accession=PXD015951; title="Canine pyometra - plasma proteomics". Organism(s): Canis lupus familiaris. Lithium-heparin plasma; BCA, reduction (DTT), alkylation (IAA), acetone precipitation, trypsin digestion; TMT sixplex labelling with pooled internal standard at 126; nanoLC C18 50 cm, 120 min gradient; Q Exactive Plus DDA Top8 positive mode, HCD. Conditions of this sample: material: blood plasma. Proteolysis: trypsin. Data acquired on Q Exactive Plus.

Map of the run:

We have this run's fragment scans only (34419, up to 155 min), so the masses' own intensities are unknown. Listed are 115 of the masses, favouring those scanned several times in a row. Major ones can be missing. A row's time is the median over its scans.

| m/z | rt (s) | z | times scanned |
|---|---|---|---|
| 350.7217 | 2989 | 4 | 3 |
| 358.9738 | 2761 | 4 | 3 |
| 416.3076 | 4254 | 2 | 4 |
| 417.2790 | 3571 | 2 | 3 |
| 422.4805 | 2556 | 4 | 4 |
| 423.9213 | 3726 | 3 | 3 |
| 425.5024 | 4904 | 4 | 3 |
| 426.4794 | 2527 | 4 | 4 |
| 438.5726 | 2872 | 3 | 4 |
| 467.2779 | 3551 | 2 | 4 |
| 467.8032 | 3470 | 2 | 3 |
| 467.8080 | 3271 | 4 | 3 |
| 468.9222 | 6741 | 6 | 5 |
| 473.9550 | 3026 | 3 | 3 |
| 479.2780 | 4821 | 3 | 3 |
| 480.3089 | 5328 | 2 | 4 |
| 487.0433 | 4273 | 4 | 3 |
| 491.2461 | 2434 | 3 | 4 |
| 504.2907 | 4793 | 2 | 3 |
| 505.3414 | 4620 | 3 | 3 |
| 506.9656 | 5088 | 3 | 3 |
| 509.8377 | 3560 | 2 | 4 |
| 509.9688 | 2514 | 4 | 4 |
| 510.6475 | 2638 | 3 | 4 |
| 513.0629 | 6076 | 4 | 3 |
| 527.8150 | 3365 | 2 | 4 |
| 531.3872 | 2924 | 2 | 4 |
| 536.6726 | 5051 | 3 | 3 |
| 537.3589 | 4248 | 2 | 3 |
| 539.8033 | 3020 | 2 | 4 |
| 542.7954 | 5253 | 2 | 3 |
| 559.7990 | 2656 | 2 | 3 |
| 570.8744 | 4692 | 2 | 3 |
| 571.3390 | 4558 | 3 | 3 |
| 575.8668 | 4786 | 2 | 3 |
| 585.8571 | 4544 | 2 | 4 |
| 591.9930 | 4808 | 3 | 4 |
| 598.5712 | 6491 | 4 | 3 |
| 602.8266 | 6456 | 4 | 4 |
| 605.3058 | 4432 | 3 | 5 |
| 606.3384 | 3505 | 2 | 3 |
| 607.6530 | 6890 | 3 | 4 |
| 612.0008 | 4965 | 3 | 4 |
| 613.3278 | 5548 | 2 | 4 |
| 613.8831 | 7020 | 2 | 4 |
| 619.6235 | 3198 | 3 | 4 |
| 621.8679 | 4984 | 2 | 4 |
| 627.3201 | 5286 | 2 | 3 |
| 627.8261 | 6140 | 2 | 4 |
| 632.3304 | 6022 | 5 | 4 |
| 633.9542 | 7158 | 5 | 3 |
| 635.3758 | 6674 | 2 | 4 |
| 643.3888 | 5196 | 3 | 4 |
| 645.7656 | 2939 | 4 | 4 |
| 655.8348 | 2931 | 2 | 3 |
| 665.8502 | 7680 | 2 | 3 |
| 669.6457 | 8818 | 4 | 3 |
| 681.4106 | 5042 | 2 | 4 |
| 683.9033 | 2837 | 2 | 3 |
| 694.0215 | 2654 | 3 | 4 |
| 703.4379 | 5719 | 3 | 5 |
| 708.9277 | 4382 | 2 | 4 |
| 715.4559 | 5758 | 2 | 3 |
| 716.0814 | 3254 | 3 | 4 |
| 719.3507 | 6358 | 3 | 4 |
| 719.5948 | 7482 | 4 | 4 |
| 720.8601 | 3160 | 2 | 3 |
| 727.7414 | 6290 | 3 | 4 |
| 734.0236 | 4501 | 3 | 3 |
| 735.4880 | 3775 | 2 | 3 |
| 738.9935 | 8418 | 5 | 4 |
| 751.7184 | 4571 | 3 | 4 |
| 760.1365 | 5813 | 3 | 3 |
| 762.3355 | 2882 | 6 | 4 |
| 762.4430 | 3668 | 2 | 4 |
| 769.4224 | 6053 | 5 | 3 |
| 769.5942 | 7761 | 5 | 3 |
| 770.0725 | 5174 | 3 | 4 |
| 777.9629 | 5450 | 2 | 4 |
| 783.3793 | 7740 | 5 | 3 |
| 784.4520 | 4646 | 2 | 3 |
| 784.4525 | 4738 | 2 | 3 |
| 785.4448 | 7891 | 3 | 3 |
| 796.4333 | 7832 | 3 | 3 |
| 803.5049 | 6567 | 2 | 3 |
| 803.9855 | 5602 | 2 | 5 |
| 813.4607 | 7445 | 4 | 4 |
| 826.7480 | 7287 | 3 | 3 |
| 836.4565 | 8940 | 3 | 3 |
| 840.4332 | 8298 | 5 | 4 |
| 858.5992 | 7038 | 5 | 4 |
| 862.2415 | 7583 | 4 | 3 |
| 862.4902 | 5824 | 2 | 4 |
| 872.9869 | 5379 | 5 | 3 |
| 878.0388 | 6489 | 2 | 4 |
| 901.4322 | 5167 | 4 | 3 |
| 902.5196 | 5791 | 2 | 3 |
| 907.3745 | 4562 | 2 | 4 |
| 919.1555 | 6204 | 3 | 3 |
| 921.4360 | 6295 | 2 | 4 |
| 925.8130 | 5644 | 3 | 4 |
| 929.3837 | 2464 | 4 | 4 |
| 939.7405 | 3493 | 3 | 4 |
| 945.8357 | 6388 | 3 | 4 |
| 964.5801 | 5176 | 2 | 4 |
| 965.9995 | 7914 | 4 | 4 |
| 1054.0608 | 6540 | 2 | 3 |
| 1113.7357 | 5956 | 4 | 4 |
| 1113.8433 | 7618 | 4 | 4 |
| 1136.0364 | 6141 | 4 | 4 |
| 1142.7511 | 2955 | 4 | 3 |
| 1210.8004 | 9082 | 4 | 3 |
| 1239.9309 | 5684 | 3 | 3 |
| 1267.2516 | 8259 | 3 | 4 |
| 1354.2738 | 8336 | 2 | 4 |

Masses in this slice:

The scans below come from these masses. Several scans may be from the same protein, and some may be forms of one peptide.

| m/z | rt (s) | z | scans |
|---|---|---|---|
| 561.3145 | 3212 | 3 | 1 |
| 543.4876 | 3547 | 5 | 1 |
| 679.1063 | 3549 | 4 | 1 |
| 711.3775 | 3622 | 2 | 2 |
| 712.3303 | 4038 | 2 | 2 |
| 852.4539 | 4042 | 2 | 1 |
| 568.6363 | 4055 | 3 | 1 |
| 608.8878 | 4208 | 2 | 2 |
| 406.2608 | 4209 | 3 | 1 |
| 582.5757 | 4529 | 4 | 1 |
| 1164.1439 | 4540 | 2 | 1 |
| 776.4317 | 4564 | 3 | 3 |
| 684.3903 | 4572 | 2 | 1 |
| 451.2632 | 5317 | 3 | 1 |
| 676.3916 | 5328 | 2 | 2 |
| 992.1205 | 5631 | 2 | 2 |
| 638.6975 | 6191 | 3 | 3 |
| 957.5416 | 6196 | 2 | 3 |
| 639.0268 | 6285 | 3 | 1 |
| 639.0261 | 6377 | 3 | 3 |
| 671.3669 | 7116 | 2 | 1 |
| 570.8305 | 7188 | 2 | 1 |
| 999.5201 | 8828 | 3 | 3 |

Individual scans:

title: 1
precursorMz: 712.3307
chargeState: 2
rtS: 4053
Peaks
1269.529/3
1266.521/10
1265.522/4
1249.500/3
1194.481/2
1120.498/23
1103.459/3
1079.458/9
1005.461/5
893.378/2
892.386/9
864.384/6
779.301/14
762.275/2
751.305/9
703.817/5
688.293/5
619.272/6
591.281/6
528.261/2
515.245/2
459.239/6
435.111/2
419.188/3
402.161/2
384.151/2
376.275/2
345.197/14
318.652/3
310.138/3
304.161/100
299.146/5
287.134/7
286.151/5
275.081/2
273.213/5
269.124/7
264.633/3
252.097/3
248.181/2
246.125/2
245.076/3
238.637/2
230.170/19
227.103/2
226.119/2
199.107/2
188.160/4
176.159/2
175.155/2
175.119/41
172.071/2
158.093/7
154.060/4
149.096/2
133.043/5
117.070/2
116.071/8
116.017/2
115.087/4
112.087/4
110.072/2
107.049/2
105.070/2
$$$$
Peak assignments:
175.12,y1 +R
304.16,y2 +E
419.19,y3 +D
1079.46,y8
345.20,b1 +(tmt)-D
459.24,b2 +N
619.27,b3 +C(cam)
779.30,b4 +C(cam)
892.39,b5 +I
1005.46,b6 +L
1120.50,b7 +D
158.09,y1-NH3
286.15,y2-H2O
287.13,y2-NH3
402.16,y3-NH3
515.25,y4-NH3
762.28,b4-NH3
591.28,a3
751.31,a4
864.38,a5
703.82,parent-NH3²⁺
245.08,internal DE
275.08,internal NC(cam)
435.11,internal NC(cam)C(cam)
112.09,imm R-NH3
133.04,imm C(cam)
230.17,cleaved tag
Peptide call: (tmt)-DNC(cam)C(cam)ILDER - 99%

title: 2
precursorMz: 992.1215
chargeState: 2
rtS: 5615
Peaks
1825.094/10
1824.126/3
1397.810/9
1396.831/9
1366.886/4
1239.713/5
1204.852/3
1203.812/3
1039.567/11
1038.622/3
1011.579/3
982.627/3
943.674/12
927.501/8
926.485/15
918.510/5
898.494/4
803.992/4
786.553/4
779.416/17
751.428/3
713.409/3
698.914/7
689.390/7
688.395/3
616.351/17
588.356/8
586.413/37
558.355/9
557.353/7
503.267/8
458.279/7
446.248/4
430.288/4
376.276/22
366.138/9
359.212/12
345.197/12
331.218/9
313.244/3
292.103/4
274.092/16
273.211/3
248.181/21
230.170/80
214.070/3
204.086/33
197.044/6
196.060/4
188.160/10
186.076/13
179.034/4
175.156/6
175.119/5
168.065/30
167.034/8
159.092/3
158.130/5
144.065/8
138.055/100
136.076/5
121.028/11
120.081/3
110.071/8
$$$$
Peak assignments:
376.28,y1 +K(tmt)
586.41,y3 +PL
943.67,y4 +K(tmt)
1203.81,y6 +FI
1366.89,y7 +Y
359.21,b1 +(tmt)-E
446.25,b2 +S
503.27,b3 +G
616.35,b4 +L
779.42,b5 +Y
926.49,b6 +F
1039.57,b7 +I
1396.83,b8 +K(tmt)
698.91,b8²⁺
803.99,b10²⁺ +PL
331.22,a1
588.36,a4
898.49,a6
1011.58,a7
120.08,imm F
136.08,imm Y
230.17,cleaved tag
Peptide call: (tmt)-ESGLYFIK(tmt)PLK(tmt) via the M+1 peak - 99%

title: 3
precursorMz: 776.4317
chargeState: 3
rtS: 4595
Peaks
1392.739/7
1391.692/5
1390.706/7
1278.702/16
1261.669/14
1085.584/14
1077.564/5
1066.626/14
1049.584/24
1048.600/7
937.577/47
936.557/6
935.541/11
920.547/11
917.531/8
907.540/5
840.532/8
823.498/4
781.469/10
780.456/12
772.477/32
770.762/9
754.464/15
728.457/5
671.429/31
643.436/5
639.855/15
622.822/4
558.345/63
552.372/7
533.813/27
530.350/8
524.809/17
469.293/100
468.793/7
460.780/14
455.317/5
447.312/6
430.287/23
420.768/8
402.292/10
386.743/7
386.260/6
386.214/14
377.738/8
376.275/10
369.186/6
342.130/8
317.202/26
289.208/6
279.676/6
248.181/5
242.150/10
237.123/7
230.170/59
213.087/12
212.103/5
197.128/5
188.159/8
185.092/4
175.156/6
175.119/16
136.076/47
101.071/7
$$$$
Peak assignments:
175.12,y1 +R
386.21,y3 +PN
840.53,y5 +PK(tmt)
420.77,y5²⁺
937.58,y6 +P
469.29,y6²⁺
1066.63,y7 +E
533.81,y7²⁺
1278.70,y9 +PD
639.86,y9²⁺
1392.74,y10 +N
317.20,b1 +(tmt)-S
430.29,b2 +I
558.35,b3 +Q
671.43,b4 +I
772.48,b5 +T
935.54,b6 +Y
1049.58,b7 +N
1261.67,b9 +PD
1390.71,b10 +E
369.19,y3-NH3
823.50,y5-NH3
920.55,y6-NH3
460.78,y6-NH3²⁺
524.81,y7-H2O²⁺
754.46,b5-H2O
917.53,b6-H2O
289.21,a1
402.29,a2
530.35,a3
643.44,a4
907.54,a6
770.76,parent-NH3³⁺
185.09,internal PD-CO
212.10,internal NP
213.09,internal PD
242.15,internal IQ
342.13,internal PDE
455.32,internal PK(tmt)
552.37,internal PPK(tmt)
101.07,imm Q
136.08,imm Y
230.17,cleaved tag
Peptide call: (tmt)-SIQITYNPDEPPK(tmt)PNR - 99%

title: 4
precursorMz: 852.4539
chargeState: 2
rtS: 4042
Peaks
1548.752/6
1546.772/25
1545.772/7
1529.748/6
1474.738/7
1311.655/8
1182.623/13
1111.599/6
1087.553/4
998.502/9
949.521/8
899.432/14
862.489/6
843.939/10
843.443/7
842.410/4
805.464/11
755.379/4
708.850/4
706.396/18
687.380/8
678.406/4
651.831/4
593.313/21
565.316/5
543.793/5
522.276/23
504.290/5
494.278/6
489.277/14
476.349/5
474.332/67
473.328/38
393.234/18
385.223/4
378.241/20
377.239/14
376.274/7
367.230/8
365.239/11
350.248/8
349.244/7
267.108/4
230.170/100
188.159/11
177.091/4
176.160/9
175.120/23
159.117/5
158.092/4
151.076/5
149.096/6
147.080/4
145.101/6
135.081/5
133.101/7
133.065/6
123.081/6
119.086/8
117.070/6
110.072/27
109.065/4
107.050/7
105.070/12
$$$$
Peak assignments:
175.12,y1 +R
489.28,y4 +SNI
755.38,y6 +HE
842.41,y7 +S
899.43,y8 +G
998.50,y9 +V
1182.62,y11 +AL
1311.66,y12 +E
393.23,b1 +(tmt)-Y
522.28,b2 +E
593.31,b3 +A
706.40,b4 +L
805.46,b5 +V
862.49,b6 +G
949.52,b7 +S
543.79,b8²⁺ +H
651.83,b10²⁺ +ES
708.85,b11²⁺ +N
158.09,y1-NH3
385.22,y3-NH3
365.24,a1
494.28,a2
565.32,a3
678.41,a4
843.44,parent-H2O²⁺
843.94,parent-NH3²⁺
110.07,imm H
230.17,cleaved tag
Peptide call: (tmt)-YEALVGSHESNIR - 99%

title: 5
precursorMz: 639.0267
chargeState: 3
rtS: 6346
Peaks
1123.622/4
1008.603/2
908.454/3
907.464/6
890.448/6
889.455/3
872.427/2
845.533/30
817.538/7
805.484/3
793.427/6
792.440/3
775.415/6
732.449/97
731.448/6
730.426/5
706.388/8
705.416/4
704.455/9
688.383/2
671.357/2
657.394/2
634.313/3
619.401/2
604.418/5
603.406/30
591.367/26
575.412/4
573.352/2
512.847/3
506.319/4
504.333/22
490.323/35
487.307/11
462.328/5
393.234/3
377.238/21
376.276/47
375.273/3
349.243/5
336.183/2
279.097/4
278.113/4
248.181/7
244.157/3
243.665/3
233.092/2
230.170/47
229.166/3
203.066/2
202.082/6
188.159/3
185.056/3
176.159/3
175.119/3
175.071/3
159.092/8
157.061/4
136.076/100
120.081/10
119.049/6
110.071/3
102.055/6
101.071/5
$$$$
Peak assignments:
376.28,y1 +K(tmt)
504.33,y2 +Q
591.37,y3 +S
705.42,y4 +N
792.44,y5 +S
907.46,y6 +N(deam)
377.24,b1 +(tmt)-F
490.32,b2 +L
603.41,b3 +L
732.45,b4 +E
845.53,b5 +I
1008.60,b6 +Y
1123.62,b7 +N(deam)
487.31,y2-NH3
244.16,y2-NH3²⁺
573.35,y3-H2O
688.38,y4-NH3
775.42,y5-NH3
889.46,y6-H2O
890.45,y6-NH3
349.24,a1
462.33,a2
575.41,a3
704.46,a4
817.54,a5
175.07,internal N(deam)S-CO
185.06,internal N(deam)S-H2O
202.08,internal SN
203.07,internal N(deam)S
279.10,internal YN(deam)
101.07,imm Q
102.06,imm E
120.08,imm F
136.08,imm Y
230.17,cleaved tag
Peptide call: (tmt)-FLLEIYN(deam)SNSQK(tmt) - 75% / (tmt)-FLLEIYNSN(deam)SQK(tmt) - 25%
Too few site-determining ions to place the modification firmly.

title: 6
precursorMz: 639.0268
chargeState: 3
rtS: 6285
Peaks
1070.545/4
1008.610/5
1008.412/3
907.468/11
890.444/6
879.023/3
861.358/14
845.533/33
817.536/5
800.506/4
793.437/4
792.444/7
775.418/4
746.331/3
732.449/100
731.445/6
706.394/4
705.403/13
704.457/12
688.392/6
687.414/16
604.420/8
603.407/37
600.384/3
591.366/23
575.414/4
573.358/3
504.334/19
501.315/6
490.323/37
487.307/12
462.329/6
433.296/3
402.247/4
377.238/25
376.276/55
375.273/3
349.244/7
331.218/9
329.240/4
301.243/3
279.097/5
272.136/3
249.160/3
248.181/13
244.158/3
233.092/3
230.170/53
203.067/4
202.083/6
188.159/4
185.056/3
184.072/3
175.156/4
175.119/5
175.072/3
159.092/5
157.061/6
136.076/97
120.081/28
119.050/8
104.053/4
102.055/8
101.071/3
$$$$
Peak assignments:
376.28,y1 +K(tmt)
504.33,y2 +Q
591.37,y3 +S
705.40,y4 +N
792.44,y5 +S
907.47,y6 +N(deam)
377.24,b1 +(tmt)-F
490.32,b2 +L
603.41,b3 +L
732.45,b4 +E
845.53,b5 +I
487.31,y2-NH3
244.16,y2-NH3²⁺
573.36,y3-H2O
775.42,y5-NH3
890.44,y6-NH3
349.24,a1
462.33,a2
575.41,a3
704.46,a4
817.54,a5
175.07,internal N(deam)S-CO
184.07,internal SN-H2O
185.06,internal N(deam)S-H2O
202.08,internal SN
203.07,internal N(deam)S
279.10,internal YN(deam)
101.07,imm Q
102.06,imm E
120.08,imm F
136.08,imm Y
230.17,cleaved tag
Peptide call: (tmt)-FLLEIYN(deam)SNSQK(tmt) - 55% / (tmt)-FLLEIYNSN(deam)SQK(tmt) - 40%
Too few site-determining ions to place the modification firmly.

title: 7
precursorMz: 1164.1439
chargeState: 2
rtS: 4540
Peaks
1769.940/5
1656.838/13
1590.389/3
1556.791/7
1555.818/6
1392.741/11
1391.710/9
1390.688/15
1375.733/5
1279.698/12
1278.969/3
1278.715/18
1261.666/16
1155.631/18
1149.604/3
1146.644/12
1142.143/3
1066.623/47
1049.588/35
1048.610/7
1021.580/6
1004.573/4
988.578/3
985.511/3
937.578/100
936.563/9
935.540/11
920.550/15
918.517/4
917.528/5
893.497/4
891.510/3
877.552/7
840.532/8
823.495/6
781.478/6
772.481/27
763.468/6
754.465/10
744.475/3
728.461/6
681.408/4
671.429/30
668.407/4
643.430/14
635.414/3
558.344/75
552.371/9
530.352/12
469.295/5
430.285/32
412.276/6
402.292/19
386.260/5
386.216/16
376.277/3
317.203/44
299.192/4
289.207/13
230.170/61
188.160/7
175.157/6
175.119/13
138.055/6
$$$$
The same neutral mass as scan 3, in a different charge state. Recurring here: that scan's b10, y1, y3, y5, y6, y7, y9 and y10.
Peak assignments:
175.12,y1 +R
386.22,y3 +PN
840.53,y5 +PK(tmt)
937.58,y6 +P
1066.62,y7 +E
1278.72,y9 +PD
1392.74,y10 +N
1555.82,y11 +Y
1656.84,y12 +T
1769.94,y13 +I
317.20,b1 +(tmt)-S
430.29,b2 +I
558.34,b3 +Q
671.43,b4 +I
772.48,b5 +T
935.54,b6 +Y
1049.59,b7 +N
1146.64,b8 +P
1261.67,b9 +D
1390.69,b10 +E
823.50,y5-NH3
920.55,y6-NH3
1048.61,y7-H2O
1375.73,y10-NH3
412.28,b2-H2O
754.47,b5-H2O
917.53,b6-H2O
918.52,b6-NH3
289.21,a1
402.29,a2
530.35,a3
1155.63,parent-NH3²⁺
552.37,internal PPK(tmt)
763.47,internal PPK(tmt)PN
893.50,internal PDEPPK(tmt)
230.17,cleaved tag
Peptide call: (tmt)-SIQITYNPDEPPK(tmt)PNR - 99%

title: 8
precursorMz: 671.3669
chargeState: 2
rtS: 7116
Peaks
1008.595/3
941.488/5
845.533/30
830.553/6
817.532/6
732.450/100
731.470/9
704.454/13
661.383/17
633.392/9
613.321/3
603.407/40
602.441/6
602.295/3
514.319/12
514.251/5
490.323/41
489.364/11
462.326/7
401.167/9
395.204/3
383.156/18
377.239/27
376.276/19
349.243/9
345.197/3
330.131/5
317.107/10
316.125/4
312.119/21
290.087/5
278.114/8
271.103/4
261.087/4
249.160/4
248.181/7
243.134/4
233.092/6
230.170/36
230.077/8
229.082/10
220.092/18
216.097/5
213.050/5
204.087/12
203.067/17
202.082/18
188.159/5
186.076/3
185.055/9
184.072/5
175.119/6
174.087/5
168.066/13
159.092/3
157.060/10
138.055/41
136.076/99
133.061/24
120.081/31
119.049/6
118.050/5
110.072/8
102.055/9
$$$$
Peak assignments:
133.06,y1 +N
220.09,y2 +S
377.24,b1 +(tmt)-F
490.32,b2 +L
603.41,b3 +L
732.45,b4 +E
845.53,b5 +I
1008.60,b6 +Y
202.08,y2-H2O
203.07,y2-NH3
316.13,y3-H2O
317.11,y3-NH3
349.24,a1
462.33,a2
704.45,a4
243.13,internal LE
278.11,internal YN
102.06,imm E
120.08,imm F
136.08,imm Y
230.17,cleaved tag
Peptide call: (tmt)-FLLEIYNSN - 99%

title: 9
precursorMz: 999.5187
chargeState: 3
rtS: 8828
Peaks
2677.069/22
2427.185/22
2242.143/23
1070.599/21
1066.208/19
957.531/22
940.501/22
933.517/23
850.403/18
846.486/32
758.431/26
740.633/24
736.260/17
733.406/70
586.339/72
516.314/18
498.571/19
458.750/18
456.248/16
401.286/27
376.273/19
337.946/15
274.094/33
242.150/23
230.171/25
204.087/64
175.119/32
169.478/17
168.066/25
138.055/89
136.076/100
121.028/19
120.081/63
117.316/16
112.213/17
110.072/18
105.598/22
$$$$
Peak assignments:
175.12,y1 +R
401.29,y3 +LL
516.31,y4 +D
758.43,y6 +LE
957.53,y8 +QA
586.34,b4
733.41,b5 +F
846.49,b6 +L
933.52,b7 +S
940.50,y8-NH3
242.15,internal LQ
120.08,imm F
136.08,imm Y
230.17,cleaved tag
Peptide call: (tmt)-GIADFLSTYQTGVDNDLQALEDLLR - 90%

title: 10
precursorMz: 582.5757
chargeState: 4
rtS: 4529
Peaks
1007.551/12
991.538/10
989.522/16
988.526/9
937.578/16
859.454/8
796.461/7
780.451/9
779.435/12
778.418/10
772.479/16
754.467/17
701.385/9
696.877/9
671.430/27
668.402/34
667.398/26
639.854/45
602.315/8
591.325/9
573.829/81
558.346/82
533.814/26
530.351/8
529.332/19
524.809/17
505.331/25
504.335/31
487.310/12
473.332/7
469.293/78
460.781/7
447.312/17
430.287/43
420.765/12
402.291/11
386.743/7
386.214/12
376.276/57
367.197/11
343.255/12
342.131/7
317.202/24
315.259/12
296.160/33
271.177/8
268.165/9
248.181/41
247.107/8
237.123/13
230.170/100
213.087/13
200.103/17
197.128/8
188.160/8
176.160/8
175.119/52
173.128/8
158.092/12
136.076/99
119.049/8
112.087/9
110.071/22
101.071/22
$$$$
Same neutral mass as scan 3, at another charge. The peaks in common include scan 3's b5, y1, y3, y5²⁺, y6, y6²⁺, y7²⁺ and y9²⁺.
Peak assignments:
175.12,y1 +R
386.21,y3 +PN
420.77,y5²⁺ +PK(tmt)
937.58,y6 +P
469.29,y6²⁺
533.81,y7²⁺ +E
591.33,y8²⁺ +D
639.85,y9²⁺ +P
696.88,y10²⁺ +N
317.20,b1 +(tmt)-S
430.29,b2 +I
558.35,b3 +Q
671.43,b4 +I
772.48,b5 +T
158.09,y1-NH3
460.78,y6-NH3²⁺
524.81,y7-H2O²⁺
754.47,b5-H2O
402.29,a2
530.35,a3
213.09,internal PD
342.13,internal PDE
101.07,imm Q
112.09,imm R-NH3
136.08,imm Y
230.17,cleaved tag
Peptide call: (tmt)-SIQITYNPDEPPK(tmt)PNR - 99%

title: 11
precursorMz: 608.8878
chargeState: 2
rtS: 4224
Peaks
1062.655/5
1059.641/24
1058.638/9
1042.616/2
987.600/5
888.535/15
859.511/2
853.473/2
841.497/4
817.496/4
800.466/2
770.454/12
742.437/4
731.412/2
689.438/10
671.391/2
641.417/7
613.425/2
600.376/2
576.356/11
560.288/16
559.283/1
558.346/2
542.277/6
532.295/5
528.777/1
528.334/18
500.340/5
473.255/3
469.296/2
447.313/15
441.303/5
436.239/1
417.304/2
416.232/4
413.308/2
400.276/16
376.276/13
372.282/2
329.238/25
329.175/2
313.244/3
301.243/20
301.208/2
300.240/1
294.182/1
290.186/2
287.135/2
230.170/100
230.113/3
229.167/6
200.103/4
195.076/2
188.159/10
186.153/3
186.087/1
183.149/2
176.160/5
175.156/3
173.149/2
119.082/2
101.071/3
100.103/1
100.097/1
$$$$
Peak assignments:
376.28,y1 +K(tmt)
447.31,y2 +A
576.36,y3 +E
689.44,y4 +L
817.50,y5 +Q
888.54,y6 +A
329.24,b1 +(tmt)-V
400.28,b2 +A
528.33,b3 +Q
641.42,b4 +L
770.45,b5 +E
841.50,b6 +A
558.35,y3-H2O
800.47,y5-NH3
301.24,a1
372.28,a2
500.34,a3
613.43,a4
600.38,parent-NH3²⁺
200.10,internal AQ
101.07,imm Q
230.17,cleaved tag
Peptide call: (tmt)-VAQLEAK(tmt) - 99%

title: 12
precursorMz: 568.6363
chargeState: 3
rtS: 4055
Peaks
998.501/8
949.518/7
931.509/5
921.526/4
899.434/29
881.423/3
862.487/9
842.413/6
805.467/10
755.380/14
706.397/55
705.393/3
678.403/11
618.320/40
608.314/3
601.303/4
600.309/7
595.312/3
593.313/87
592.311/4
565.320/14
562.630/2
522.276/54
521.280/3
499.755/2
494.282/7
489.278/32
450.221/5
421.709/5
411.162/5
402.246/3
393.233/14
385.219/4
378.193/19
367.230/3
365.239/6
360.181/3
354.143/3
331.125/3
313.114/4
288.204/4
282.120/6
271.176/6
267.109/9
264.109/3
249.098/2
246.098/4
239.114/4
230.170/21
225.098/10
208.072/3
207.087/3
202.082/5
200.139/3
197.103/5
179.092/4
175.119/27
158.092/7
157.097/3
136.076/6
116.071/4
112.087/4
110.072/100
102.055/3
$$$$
Same neutral mass as scan 4, at another charge and at about the same time. The peaks in common include scan 4's b6, b7, y1, y4, y6, y7, y8 and y9.
Peak assignments:
175.12,y1 +R
288.20,y2 +I
402.25,y3 +N
489.28,y4 +S
618.32,y5 +E
755.38,y6 +H
378.19,y6²⁺
842.41,y7 +S
421.71,y7²⁺
899.43,y8 +G
450.22,y8²⁺
998.50,y9 +V
499.76,y9²⁺
393.23,b1 +(tmt)-Y
522.28,b2 +E
593.31,b3 +A
706.40,b4 +L
805.47,b5 +V
862.49,b6 +G
949.52,b7 +S
608.31,b9²⁺ +HE
158.09,y1-NH3
271.18,y2-NH3
385.22,y3-NH3
600.31,y5-H2O
881.42,y8-H2O
931.51,b7-H2O
365.24,a1
494.28,a2
565.32,a3
678.40,a4
921.53,a7
562.63,parent-H2O³⁺
157.10,internal VG
197.10,internal SH-CO
202.08,internal SN
207.09,internal SH-H2O
225.10,internal SH
239.11,internal HE-CO
249.10,internal HE-H2O
264.11,internal GSH-H2O
267.11,internal HE
282.12,internal GSH
313.11,internal ESN-H2O
331.13,internal ESN
354.14,internal SHE
411.16,internal GSHE
102.06,imm E
110.07,imm H
112.09,imm R-NH3
136.08,imm Y
230.17,cleaved tag
Peptide call: (tmt)-YEALVGSHESNIR - 99%

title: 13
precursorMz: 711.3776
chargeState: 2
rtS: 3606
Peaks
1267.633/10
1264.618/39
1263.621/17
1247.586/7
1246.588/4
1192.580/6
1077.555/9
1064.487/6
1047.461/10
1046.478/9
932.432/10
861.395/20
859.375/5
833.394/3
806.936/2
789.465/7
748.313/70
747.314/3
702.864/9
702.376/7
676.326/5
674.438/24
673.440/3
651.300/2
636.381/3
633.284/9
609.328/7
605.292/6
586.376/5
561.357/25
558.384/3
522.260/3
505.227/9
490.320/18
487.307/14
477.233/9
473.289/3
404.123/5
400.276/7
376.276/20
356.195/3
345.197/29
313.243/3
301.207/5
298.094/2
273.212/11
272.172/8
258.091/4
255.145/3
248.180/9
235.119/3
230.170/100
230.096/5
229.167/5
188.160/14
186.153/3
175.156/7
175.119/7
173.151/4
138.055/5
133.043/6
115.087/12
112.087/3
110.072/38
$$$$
Peak assignments:
376.28,y1 +K(tmt)
490.32,y2 +N
561.36,y3 +A
674.44,y4 +I
789.47,y5 +D
1077.56,y7 +C(cam)Q
345.20,b1 +(tmt)-D
505.23,b2 +C(cam)
633.28,b3 +Q
748.31,b4 +D
861.40,b5 +I
932.43,b6 +A
1046.48,b7 +N
473.29,y2-NH3
477.23,a2
605.29,a3
702.38,parent-H2O²⁺
702.86,parent-NH3²⁺
404.12,internal C(cam)QD
133.04,imm C(cam)
230.17,cleaved tag
Peptide call: (tmt)-DC(cam)QDIANK(tmt) - 99%

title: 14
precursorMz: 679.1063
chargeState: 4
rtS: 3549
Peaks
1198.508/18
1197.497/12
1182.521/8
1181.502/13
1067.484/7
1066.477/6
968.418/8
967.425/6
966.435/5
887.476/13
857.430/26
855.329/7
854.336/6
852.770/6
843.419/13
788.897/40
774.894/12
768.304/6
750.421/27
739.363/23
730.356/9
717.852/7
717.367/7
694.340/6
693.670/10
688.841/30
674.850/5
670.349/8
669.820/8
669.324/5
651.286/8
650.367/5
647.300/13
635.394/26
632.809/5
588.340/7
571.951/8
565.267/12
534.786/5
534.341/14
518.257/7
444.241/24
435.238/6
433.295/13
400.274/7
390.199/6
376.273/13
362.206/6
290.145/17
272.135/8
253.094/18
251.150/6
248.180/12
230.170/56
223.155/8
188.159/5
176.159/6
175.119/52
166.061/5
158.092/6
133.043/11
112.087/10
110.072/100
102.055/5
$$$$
Peak assignments:
376.27,y1 +K(tmt)
433.30,y2 +G
534.34,y3 +T
635.39,y4 +T
750.42,y5 +D
887.48,y6 +H
444.24,y6²⁺
390.20,b1 +(tmt)-C(cam)
518.26,b2 +Q
647.30,b3 +E
688.84,b7²⁺
739.36,b8²⁺ +T
788.90,b9²⁺ +V
857.43,b10²⁺ +H
571.95,b10³⁺
693.67,b13³⁺ +IHD
435.24,y6-H2O²⁺
730.36,b8-H2O²⁺
362.21,a1
674.85,parent-NH3⁴⁺
223.16,internal HI-CO
251.15,internal HI
253.09,internal HD
102.06,imm E
110.07,imm H
133.04,imm C(cam)
230.17,cleaved tag
Peptide call: (tmt)-C(cam)QEPC(cam)K(tmt)DTVHIHDTTGK(tmt) - 99%

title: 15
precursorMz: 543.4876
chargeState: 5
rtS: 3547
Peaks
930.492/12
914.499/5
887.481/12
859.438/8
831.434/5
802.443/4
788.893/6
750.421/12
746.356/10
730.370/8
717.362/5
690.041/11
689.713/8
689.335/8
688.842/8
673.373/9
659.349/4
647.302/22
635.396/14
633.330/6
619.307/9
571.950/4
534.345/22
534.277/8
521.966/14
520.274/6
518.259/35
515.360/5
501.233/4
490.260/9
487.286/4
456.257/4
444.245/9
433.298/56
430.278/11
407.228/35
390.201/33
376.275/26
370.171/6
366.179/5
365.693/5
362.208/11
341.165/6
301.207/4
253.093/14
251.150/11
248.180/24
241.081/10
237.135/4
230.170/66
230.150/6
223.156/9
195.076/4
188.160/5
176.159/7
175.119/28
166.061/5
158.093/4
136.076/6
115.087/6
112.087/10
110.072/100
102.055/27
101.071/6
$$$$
Same neutral mass as scan 14, at another charge and at about the same time. Recurring here: that scan's b10³⁺, y1, y2, y3, y4, y5, y6 and y6²⁺.
Peak assignments:
376.28,y1 +K(tmt)
433.30,y2 +G
534.35,y3 +T
635.40,y4 +T
750.42,y5 +D
887.48,y6 +H
444.25,y6²⁺
689.71,y14³⁺
390.20,b1 +(tmt)-C(cam)
518.26,b2 +Q
647.30,b3 +E
688.84,b7²⁺
788.89,b9²⁺ +TV
571.95,b10³⁺ +H
501.23,b2-NH3
730.37,b8-H2O²⁺
362.21,a1
490.26,a2
619.31,a3
223.16,internal HI-CO
237.14,internal VH
251.15,internal HI
253.09,internal HD
366.18,internal IHD
930.49,internal PC(cam)K(tmt)DTV
101.07,imm Q
102.06,imm E
110.07,imm H
230.17,cleaved tag
Peptide call: (tmt)-C(cam)QEPC(cam)K(tmt)DTVHIHDTTGK(tmt) - 99%

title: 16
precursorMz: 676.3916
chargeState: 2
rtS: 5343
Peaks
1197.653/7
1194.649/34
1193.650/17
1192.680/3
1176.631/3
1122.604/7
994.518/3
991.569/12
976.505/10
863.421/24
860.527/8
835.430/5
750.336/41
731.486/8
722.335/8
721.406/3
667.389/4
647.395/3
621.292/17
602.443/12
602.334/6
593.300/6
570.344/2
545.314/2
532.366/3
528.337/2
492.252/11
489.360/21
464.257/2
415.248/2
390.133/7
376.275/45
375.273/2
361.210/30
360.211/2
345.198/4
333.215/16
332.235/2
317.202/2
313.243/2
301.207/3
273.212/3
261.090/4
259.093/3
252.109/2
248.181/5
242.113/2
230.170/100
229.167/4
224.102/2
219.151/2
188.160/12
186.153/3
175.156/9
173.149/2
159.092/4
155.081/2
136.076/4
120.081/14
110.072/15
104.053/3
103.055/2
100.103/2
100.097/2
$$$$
Peak assignments:
376.28,y1 +K(tmt)
489.36,y2 +I
602.44,y3 +I
731.49,y4 +E
860.53,y5 +E
991.57,y6 +M
361.21,b1 +(tmt)-M
492.25,b2 +M
621.29,b3 +E
750.34,b4 +E
863.42,b5 +I
976.51,b6 +I
333.22,a1
464.26,a2
593.30,a3
835.43,a5
667.39,parent-H2O²⁺
259.09,internal EE
261.09,internal ME
390.13,internal MEE
104.05,imm M
230.17,cleaved tag
Peptide call: (tmt)-MMEEIIK(tmt) - 99%

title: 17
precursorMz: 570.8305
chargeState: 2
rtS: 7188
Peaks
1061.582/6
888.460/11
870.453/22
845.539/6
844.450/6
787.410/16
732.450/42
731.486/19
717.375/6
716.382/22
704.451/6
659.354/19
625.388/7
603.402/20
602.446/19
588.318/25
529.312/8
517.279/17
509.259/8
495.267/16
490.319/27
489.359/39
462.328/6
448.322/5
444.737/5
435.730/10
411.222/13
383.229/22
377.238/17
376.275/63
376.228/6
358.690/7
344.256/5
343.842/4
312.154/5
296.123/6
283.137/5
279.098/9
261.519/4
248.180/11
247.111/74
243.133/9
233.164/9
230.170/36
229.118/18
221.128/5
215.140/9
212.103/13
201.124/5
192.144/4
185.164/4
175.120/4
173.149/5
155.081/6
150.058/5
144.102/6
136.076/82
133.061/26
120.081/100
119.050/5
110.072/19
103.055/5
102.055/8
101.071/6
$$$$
Compared with scan 8, this peptide measures about 201.07 Da lighter. Recurring here: that scan's b1, b2, b3, b4, b5 and y1.
Peak assignments:
133.06,y1 +N
296.12,y2 +Y
377.24,b1 +(tmt)-F
490.32,b2 +L
603.40,b3 +L
732.45,b4 +E
845.54,b5 +I
279.10,y2-NH3
462.33,a2
704.45,a4
102.06,imm E
120.08,imm F
136.08,imm Y
230.17,cleaved tag
Peptide call: (tmt)-FLLEIYN - 98%

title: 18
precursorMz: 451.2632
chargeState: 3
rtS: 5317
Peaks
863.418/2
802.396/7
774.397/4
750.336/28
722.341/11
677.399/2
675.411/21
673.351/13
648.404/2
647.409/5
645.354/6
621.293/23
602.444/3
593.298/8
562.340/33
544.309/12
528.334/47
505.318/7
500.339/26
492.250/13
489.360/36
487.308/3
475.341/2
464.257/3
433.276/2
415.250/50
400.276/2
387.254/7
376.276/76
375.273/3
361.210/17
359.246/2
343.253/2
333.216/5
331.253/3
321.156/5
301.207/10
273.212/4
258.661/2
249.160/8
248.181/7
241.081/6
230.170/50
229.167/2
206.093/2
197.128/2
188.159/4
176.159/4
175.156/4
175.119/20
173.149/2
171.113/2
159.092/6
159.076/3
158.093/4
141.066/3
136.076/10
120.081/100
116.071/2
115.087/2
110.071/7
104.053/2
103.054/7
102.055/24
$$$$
Same neutral mass as scan 16, in a different charge state and at about the same time. The peaks in common include scan 16's b1, b2, b3, b4, b5, y1, y2 and y3.
Peak assignments:
376.28,y1 +K(tmt)
489.36,y2 +I
602.44,y3 +I
361.21,b1 +(tmt)-M
492.25,b2 +M
621.29,b3 +E
750.34,b4 +E
863.42,b5 +I
359.25,y1-NH3
333.22,a1
464.26,a2
593.30,a3
722.34,a4
102.06,imm E
104.05,imm M
230.17,cleaved tag
Peptide call: (tmt)-MMEEIIK(tmt) - 99%

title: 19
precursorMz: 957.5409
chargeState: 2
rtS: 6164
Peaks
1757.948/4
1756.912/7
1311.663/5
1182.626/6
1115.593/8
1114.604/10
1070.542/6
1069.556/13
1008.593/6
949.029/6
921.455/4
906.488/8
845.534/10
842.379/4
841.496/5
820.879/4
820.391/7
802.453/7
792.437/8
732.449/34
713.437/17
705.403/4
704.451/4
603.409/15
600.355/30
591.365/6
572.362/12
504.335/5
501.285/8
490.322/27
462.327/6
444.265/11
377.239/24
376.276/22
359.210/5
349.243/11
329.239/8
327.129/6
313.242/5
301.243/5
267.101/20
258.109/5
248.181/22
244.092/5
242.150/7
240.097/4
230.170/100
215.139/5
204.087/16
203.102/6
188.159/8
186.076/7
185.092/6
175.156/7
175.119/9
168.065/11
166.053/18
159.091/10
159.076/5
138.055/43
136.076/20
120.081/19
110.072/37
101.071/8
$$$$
Relative to scan 8, the neutral mass is about 572.35 Da heavier. The peaks in common include that scan's b1, b2, b3, b4, b5 and b6. Moved by the same mass: scan 8's y1 to 705.40 (y4 here), y2 to 792.44 (y5 here).
Peak assignments:
376.28,y1 +K(tmt)
504.34,y2 +Q
591.37,y3 +S
705.40,y4 +N
792.44,y5 +S
906.49,y6 +N
1069.56,y7 +Y
1182.63,y8 +I
1311.66,y9 +E
377.24,b1 +(tmt)-F
490.32,b2 +L
603.41,b3 +L
732.45,b4 +E
845.53,b5 +I
1008.59,b6 +Y
349.24,a1
462.33,a2
704.45,a4
949.03,parent-NH3²⁺
101.07,imm Q
120.08,imm F
136.08,imm Y
230.17,cleaved tag
Peptide call: (tmt)-FLLEIYNSNSQK(tmt) - 99%

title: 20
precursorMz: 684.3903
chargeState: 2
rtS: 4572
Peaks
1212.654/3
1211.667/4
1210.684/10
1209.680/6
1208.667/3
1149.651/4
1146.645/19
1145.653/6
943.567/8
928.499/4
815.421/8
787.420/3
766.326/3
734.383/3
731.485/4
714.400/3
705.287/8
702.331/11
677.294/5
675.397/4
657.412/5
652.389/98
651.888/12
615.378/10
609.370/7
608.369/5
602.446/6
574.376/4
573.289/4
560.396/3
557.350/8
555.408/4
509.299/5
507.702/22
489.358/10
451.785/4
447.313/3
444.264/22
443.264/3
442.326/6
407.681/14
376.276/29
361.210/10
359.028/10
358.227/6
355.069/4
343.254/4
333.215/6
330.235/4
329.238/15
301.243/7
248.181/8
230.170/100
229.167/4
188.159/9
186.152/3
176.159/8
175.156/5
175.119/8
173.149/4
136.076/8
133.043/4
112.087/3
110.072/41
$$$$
Against scan 16, the neutral mass is about 16.00 Da heavier. The peaks in common include scan 16's b1, y1, y2, y3 and y4. Moved by the same mass: that scan's b4 to 766.33.
Peak assignments:
376.28,y1 +K(tmt)
489.36,y2 +I
602.45,y3 +I
731.49,y4 +E
361.21,b1 +(tmt)-M
766.33,b4 +M(ox)EE
943.57,y6-CH4SO
573.29,b3-CH4SO
702.33,b4-CH4SO
815.42,b5-CH4SO
928.50,b6-CH4SO
333.22,a1
652.39,parent-CH4SO²⁺
230.17,cleaved tag
Peptide call: (tmt)-MM(ox)EEIIK(tmt) - 85%

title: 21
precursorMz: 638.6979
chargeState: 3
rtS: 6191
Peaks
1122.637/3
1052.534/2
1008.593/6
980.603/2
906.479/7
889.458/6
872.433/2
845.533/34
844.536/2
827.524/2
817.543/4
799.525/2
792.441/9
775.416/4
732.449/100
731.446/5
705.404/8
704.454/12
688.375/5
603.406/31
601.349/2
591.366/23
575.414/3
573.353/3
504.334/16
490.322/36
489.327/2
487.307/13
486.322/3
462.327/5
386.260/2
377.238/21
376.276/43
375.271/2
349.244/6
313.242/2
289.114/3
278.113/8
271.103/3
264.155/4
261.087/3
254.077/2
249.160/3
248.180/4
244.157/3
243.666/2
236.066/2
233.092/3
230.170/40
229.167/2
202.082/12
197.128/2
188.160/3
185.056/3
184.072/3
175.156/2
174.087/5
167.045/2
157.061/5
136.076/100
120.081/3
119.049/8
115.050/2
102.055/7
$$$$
The same neutral mass as scan 19, in a different charge state and at about the same time. The peaks in common include scan 19's b5, b6, y1, y2, y3, y4, y5 and y6.
Peak assignments:
376.28,y1 +K(tmt)
504.33,y2 +Q
591.37,y3 +S
705.40,y4 +N
792.44,y5 +S
906.48,y6 +N
377.24,b1 +(tmt)-F
490.32,b2 +L
603.41,b3 +L
732.45,b4 +E
845.53,b5 +I
1008.59,b6 +Y
1122.64,b7 +N
486.32,y2-H2O
487.31,y2-NH3
244.16,y2-NH3²⁺
573.35,y3-H2O
688.38,y4-NH3
775.42,y5-NH3
889.46,y6-NH3
827.52,b5-H2O
349.24,a1
462.33,a2
575.41,a3
704.45,a4
817.54,a5
980.60,a6
174.09,internal NS-CO
184.07,internal NS-H2O
202.08,internal NS
271.10,internal SNS-H2O
278.11,internal YN
289.11,internal SNS
102.06,imm E
120.08,imm F
136.08,imm Y
230.17,cleaved tag
Peptide call: (tmt)-FLLEIYNSNSQK(tmt) - 99%

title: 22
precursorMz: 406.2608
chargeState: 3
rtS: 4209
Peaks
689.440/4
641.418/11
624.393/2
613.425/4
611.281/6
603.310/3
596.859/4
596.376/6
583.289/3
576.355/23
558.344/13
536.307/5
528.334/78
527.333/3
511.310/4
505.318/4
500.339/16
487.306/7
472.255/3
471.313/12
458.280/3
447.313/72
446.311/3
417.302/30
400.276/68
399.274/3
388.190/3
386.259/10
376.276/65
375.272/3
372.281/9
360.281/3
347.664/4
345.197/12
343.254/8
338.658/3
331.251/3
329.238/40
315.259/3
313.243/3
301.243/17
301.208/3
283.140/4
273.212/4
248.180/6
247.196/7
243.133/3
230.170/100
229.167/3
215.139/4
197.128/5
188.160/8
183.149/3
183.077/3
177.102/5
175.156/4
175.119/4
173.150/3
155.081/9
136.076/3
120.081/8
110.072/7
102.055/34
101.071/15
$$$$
The same neutral mass as scan 11, at another charge and at about the same time. Shared peaks include that scan's b1, b2, b3, b4, y1, y2, y3 and y4.
Peak assignments:
376.28,y1 +K(tmt)
447.31,y2 +A
576.36,y3 +E
689.44,y4 +L
329.24,b1 +(tmt)-V
400.28,b2 +A
528.33,b3 +Q
641.42,b4 +L
558.34,y3-H2O
511.31,b3-NH3
624.39,b4-NH3
301.24,a1
372.28,a2
500.34,a3
613.43,a4
215.14,internal LE-CO
243.13,internal LE
101.07,imm Q
102.06,imm E
230.17,cleaved tag
Peptide call: (tmt)-VAQLEAK(tmt) - 99%

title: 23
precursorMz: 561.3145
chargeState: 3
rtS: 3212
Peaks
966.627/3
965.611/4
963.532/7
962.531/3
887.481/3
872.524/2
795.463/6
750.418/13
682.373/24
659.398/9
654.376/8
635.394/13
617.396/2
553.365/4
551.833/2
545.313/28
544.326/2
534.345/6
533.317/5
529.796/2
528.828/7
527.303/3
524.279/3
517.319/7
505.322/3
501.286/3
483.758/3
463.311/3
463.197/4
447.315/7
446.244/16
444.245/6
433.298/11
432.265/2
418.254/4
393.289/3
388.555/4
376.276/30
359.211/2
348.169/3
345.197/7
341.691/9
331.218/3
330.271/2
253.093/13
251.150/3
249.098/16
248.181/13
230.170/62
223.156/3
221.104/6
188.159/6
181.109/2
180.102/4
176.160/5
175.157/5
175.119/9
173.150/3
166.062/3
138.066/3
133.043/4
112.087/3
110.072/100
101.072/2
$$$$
Compared with scan 14, the neutral mass is about 1031.47 Da lighter. Recurring here: that scan's y1, y2, y3, y4, y5, y6 and y6²⁺. Moved by the same mass, divided by the ion's charge: scan 14's b10²⁺ to 341.69 (b4²⁺ here).
Peak assignments:
376.28,y1 +K(tmt)
433.30,y2 +G
534.35,y3 +T
635.39,y4 +T
750.42,y5 +D
887.48,y6 +H
444.25,y6²⁺
345.20,b1 +(tmt)-D
446.24,b2 +T
545.31,b3 +V
682.37,b4 +H
341.69,b4²⁺
795.46,b5 +I
524.28,b7²⁺ +HD
527.30,b3-H2O
418.25,a2
517.32,a3
654.38,a4
223.16,internal HI-CO
251.15,internal HI
253.09,internal HD
110.07,imm H
230.17,cleaved tag
Peptide call: (tmt)-DTVHIHDTTGK(tmt) - 99%

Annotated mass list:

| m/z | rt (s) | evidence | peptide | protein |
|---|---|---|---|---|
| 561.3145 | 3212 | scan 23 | (tmt)-DTVHIHDTTGK(tmt) | FGG |
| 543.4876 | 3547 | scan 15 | (tmt)-C(cam)QEPC(cam)K(tmt)DTVHIHDTTGK(tmt) | FGG |
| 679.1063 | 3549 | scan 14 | (tmt)-C(cam)QEPC(cam)K(tmt)DTVHIHDTTGK(tmt) | FGG |
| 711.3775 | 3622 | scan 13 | (tmt)-DC(cam)QDIANK(tmt) | FGG |
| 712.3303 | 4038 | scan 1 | (tmt)-DNC(cam)C(cam)ILDER | FGG |
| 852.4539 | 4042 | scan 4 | (tmt)-YEALVGSHESNIR | FGG |
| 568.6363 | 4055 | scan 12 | (tmt)-YEALVGSHESNIR | FGG |
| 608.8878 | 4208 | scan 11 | (tmt)-VAQLEAK(tmt) | FGG |
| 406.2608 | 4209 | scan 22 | (tmt)-VAQLEAK(tmt) | FGG |
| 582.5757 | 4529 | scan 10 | (tmt)-SIQITYNPDEPPK(tmt)PNR | FGG |
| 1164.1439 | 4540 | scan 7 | (tmt)-SIQITYNPDEPPK(tmt)PNR | FGG |
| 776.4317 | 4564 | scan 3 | (tmt)-SIQITYNPDEPPK(tmt)PNR | FGG |
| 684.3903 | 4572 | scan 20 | (tmt)-MM(ox)EEIIK(tmt) | FGG |
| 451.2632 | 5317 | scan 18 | (tmt)-MMEEIIK(tmt) | FGG |
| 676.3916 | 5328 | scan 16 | (tmt)-MMEEIIK(tmt) | FGG |
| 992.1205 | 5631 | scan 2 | (tmt)-ESGLYFIK(tmt)PLK(tmt) via the M+1 peak | FGG |
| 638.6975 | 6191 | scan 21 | (tmt)-FLLEIYNSNSQK(tmt) | FGG |
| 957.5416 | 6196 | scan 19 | (tmt)-FLLEIYNSNSQK(tmt) | FGG |
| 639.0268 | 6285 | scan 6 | (tmt)-FLLEIYN(deam)SNSQK(tmt) (site uncertain) | FGG |
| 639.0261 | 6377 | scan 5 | (tmt)-FLLEIYN(deam)SNSQK(tmt) (site uncertain) | FGG |
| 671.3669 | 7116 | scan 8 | (tmt)-FLLEIYNSN | FGG |
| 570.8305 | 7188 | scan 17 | (tmt)-FLLEIYN | FGG |
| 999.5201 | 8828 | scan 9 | (tmt)-GIADFLSTYQTGVDNDLQALEDLLR | FGG |

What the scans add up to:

- Scans 1, 2, 3, 4, 5, 6, 7, 8, 9, 10, 11, 12, 13, 14, 15, 16, 17, 18, 19, 20, 21, 22 and 23: 13 peptides of Fibrinogen gamma chain (FGG, A0A8P0TNR1). These scans cover residues 32-40, 50-74, 89-104, 115-146, 154-185 and 189-199 of its 445 residues.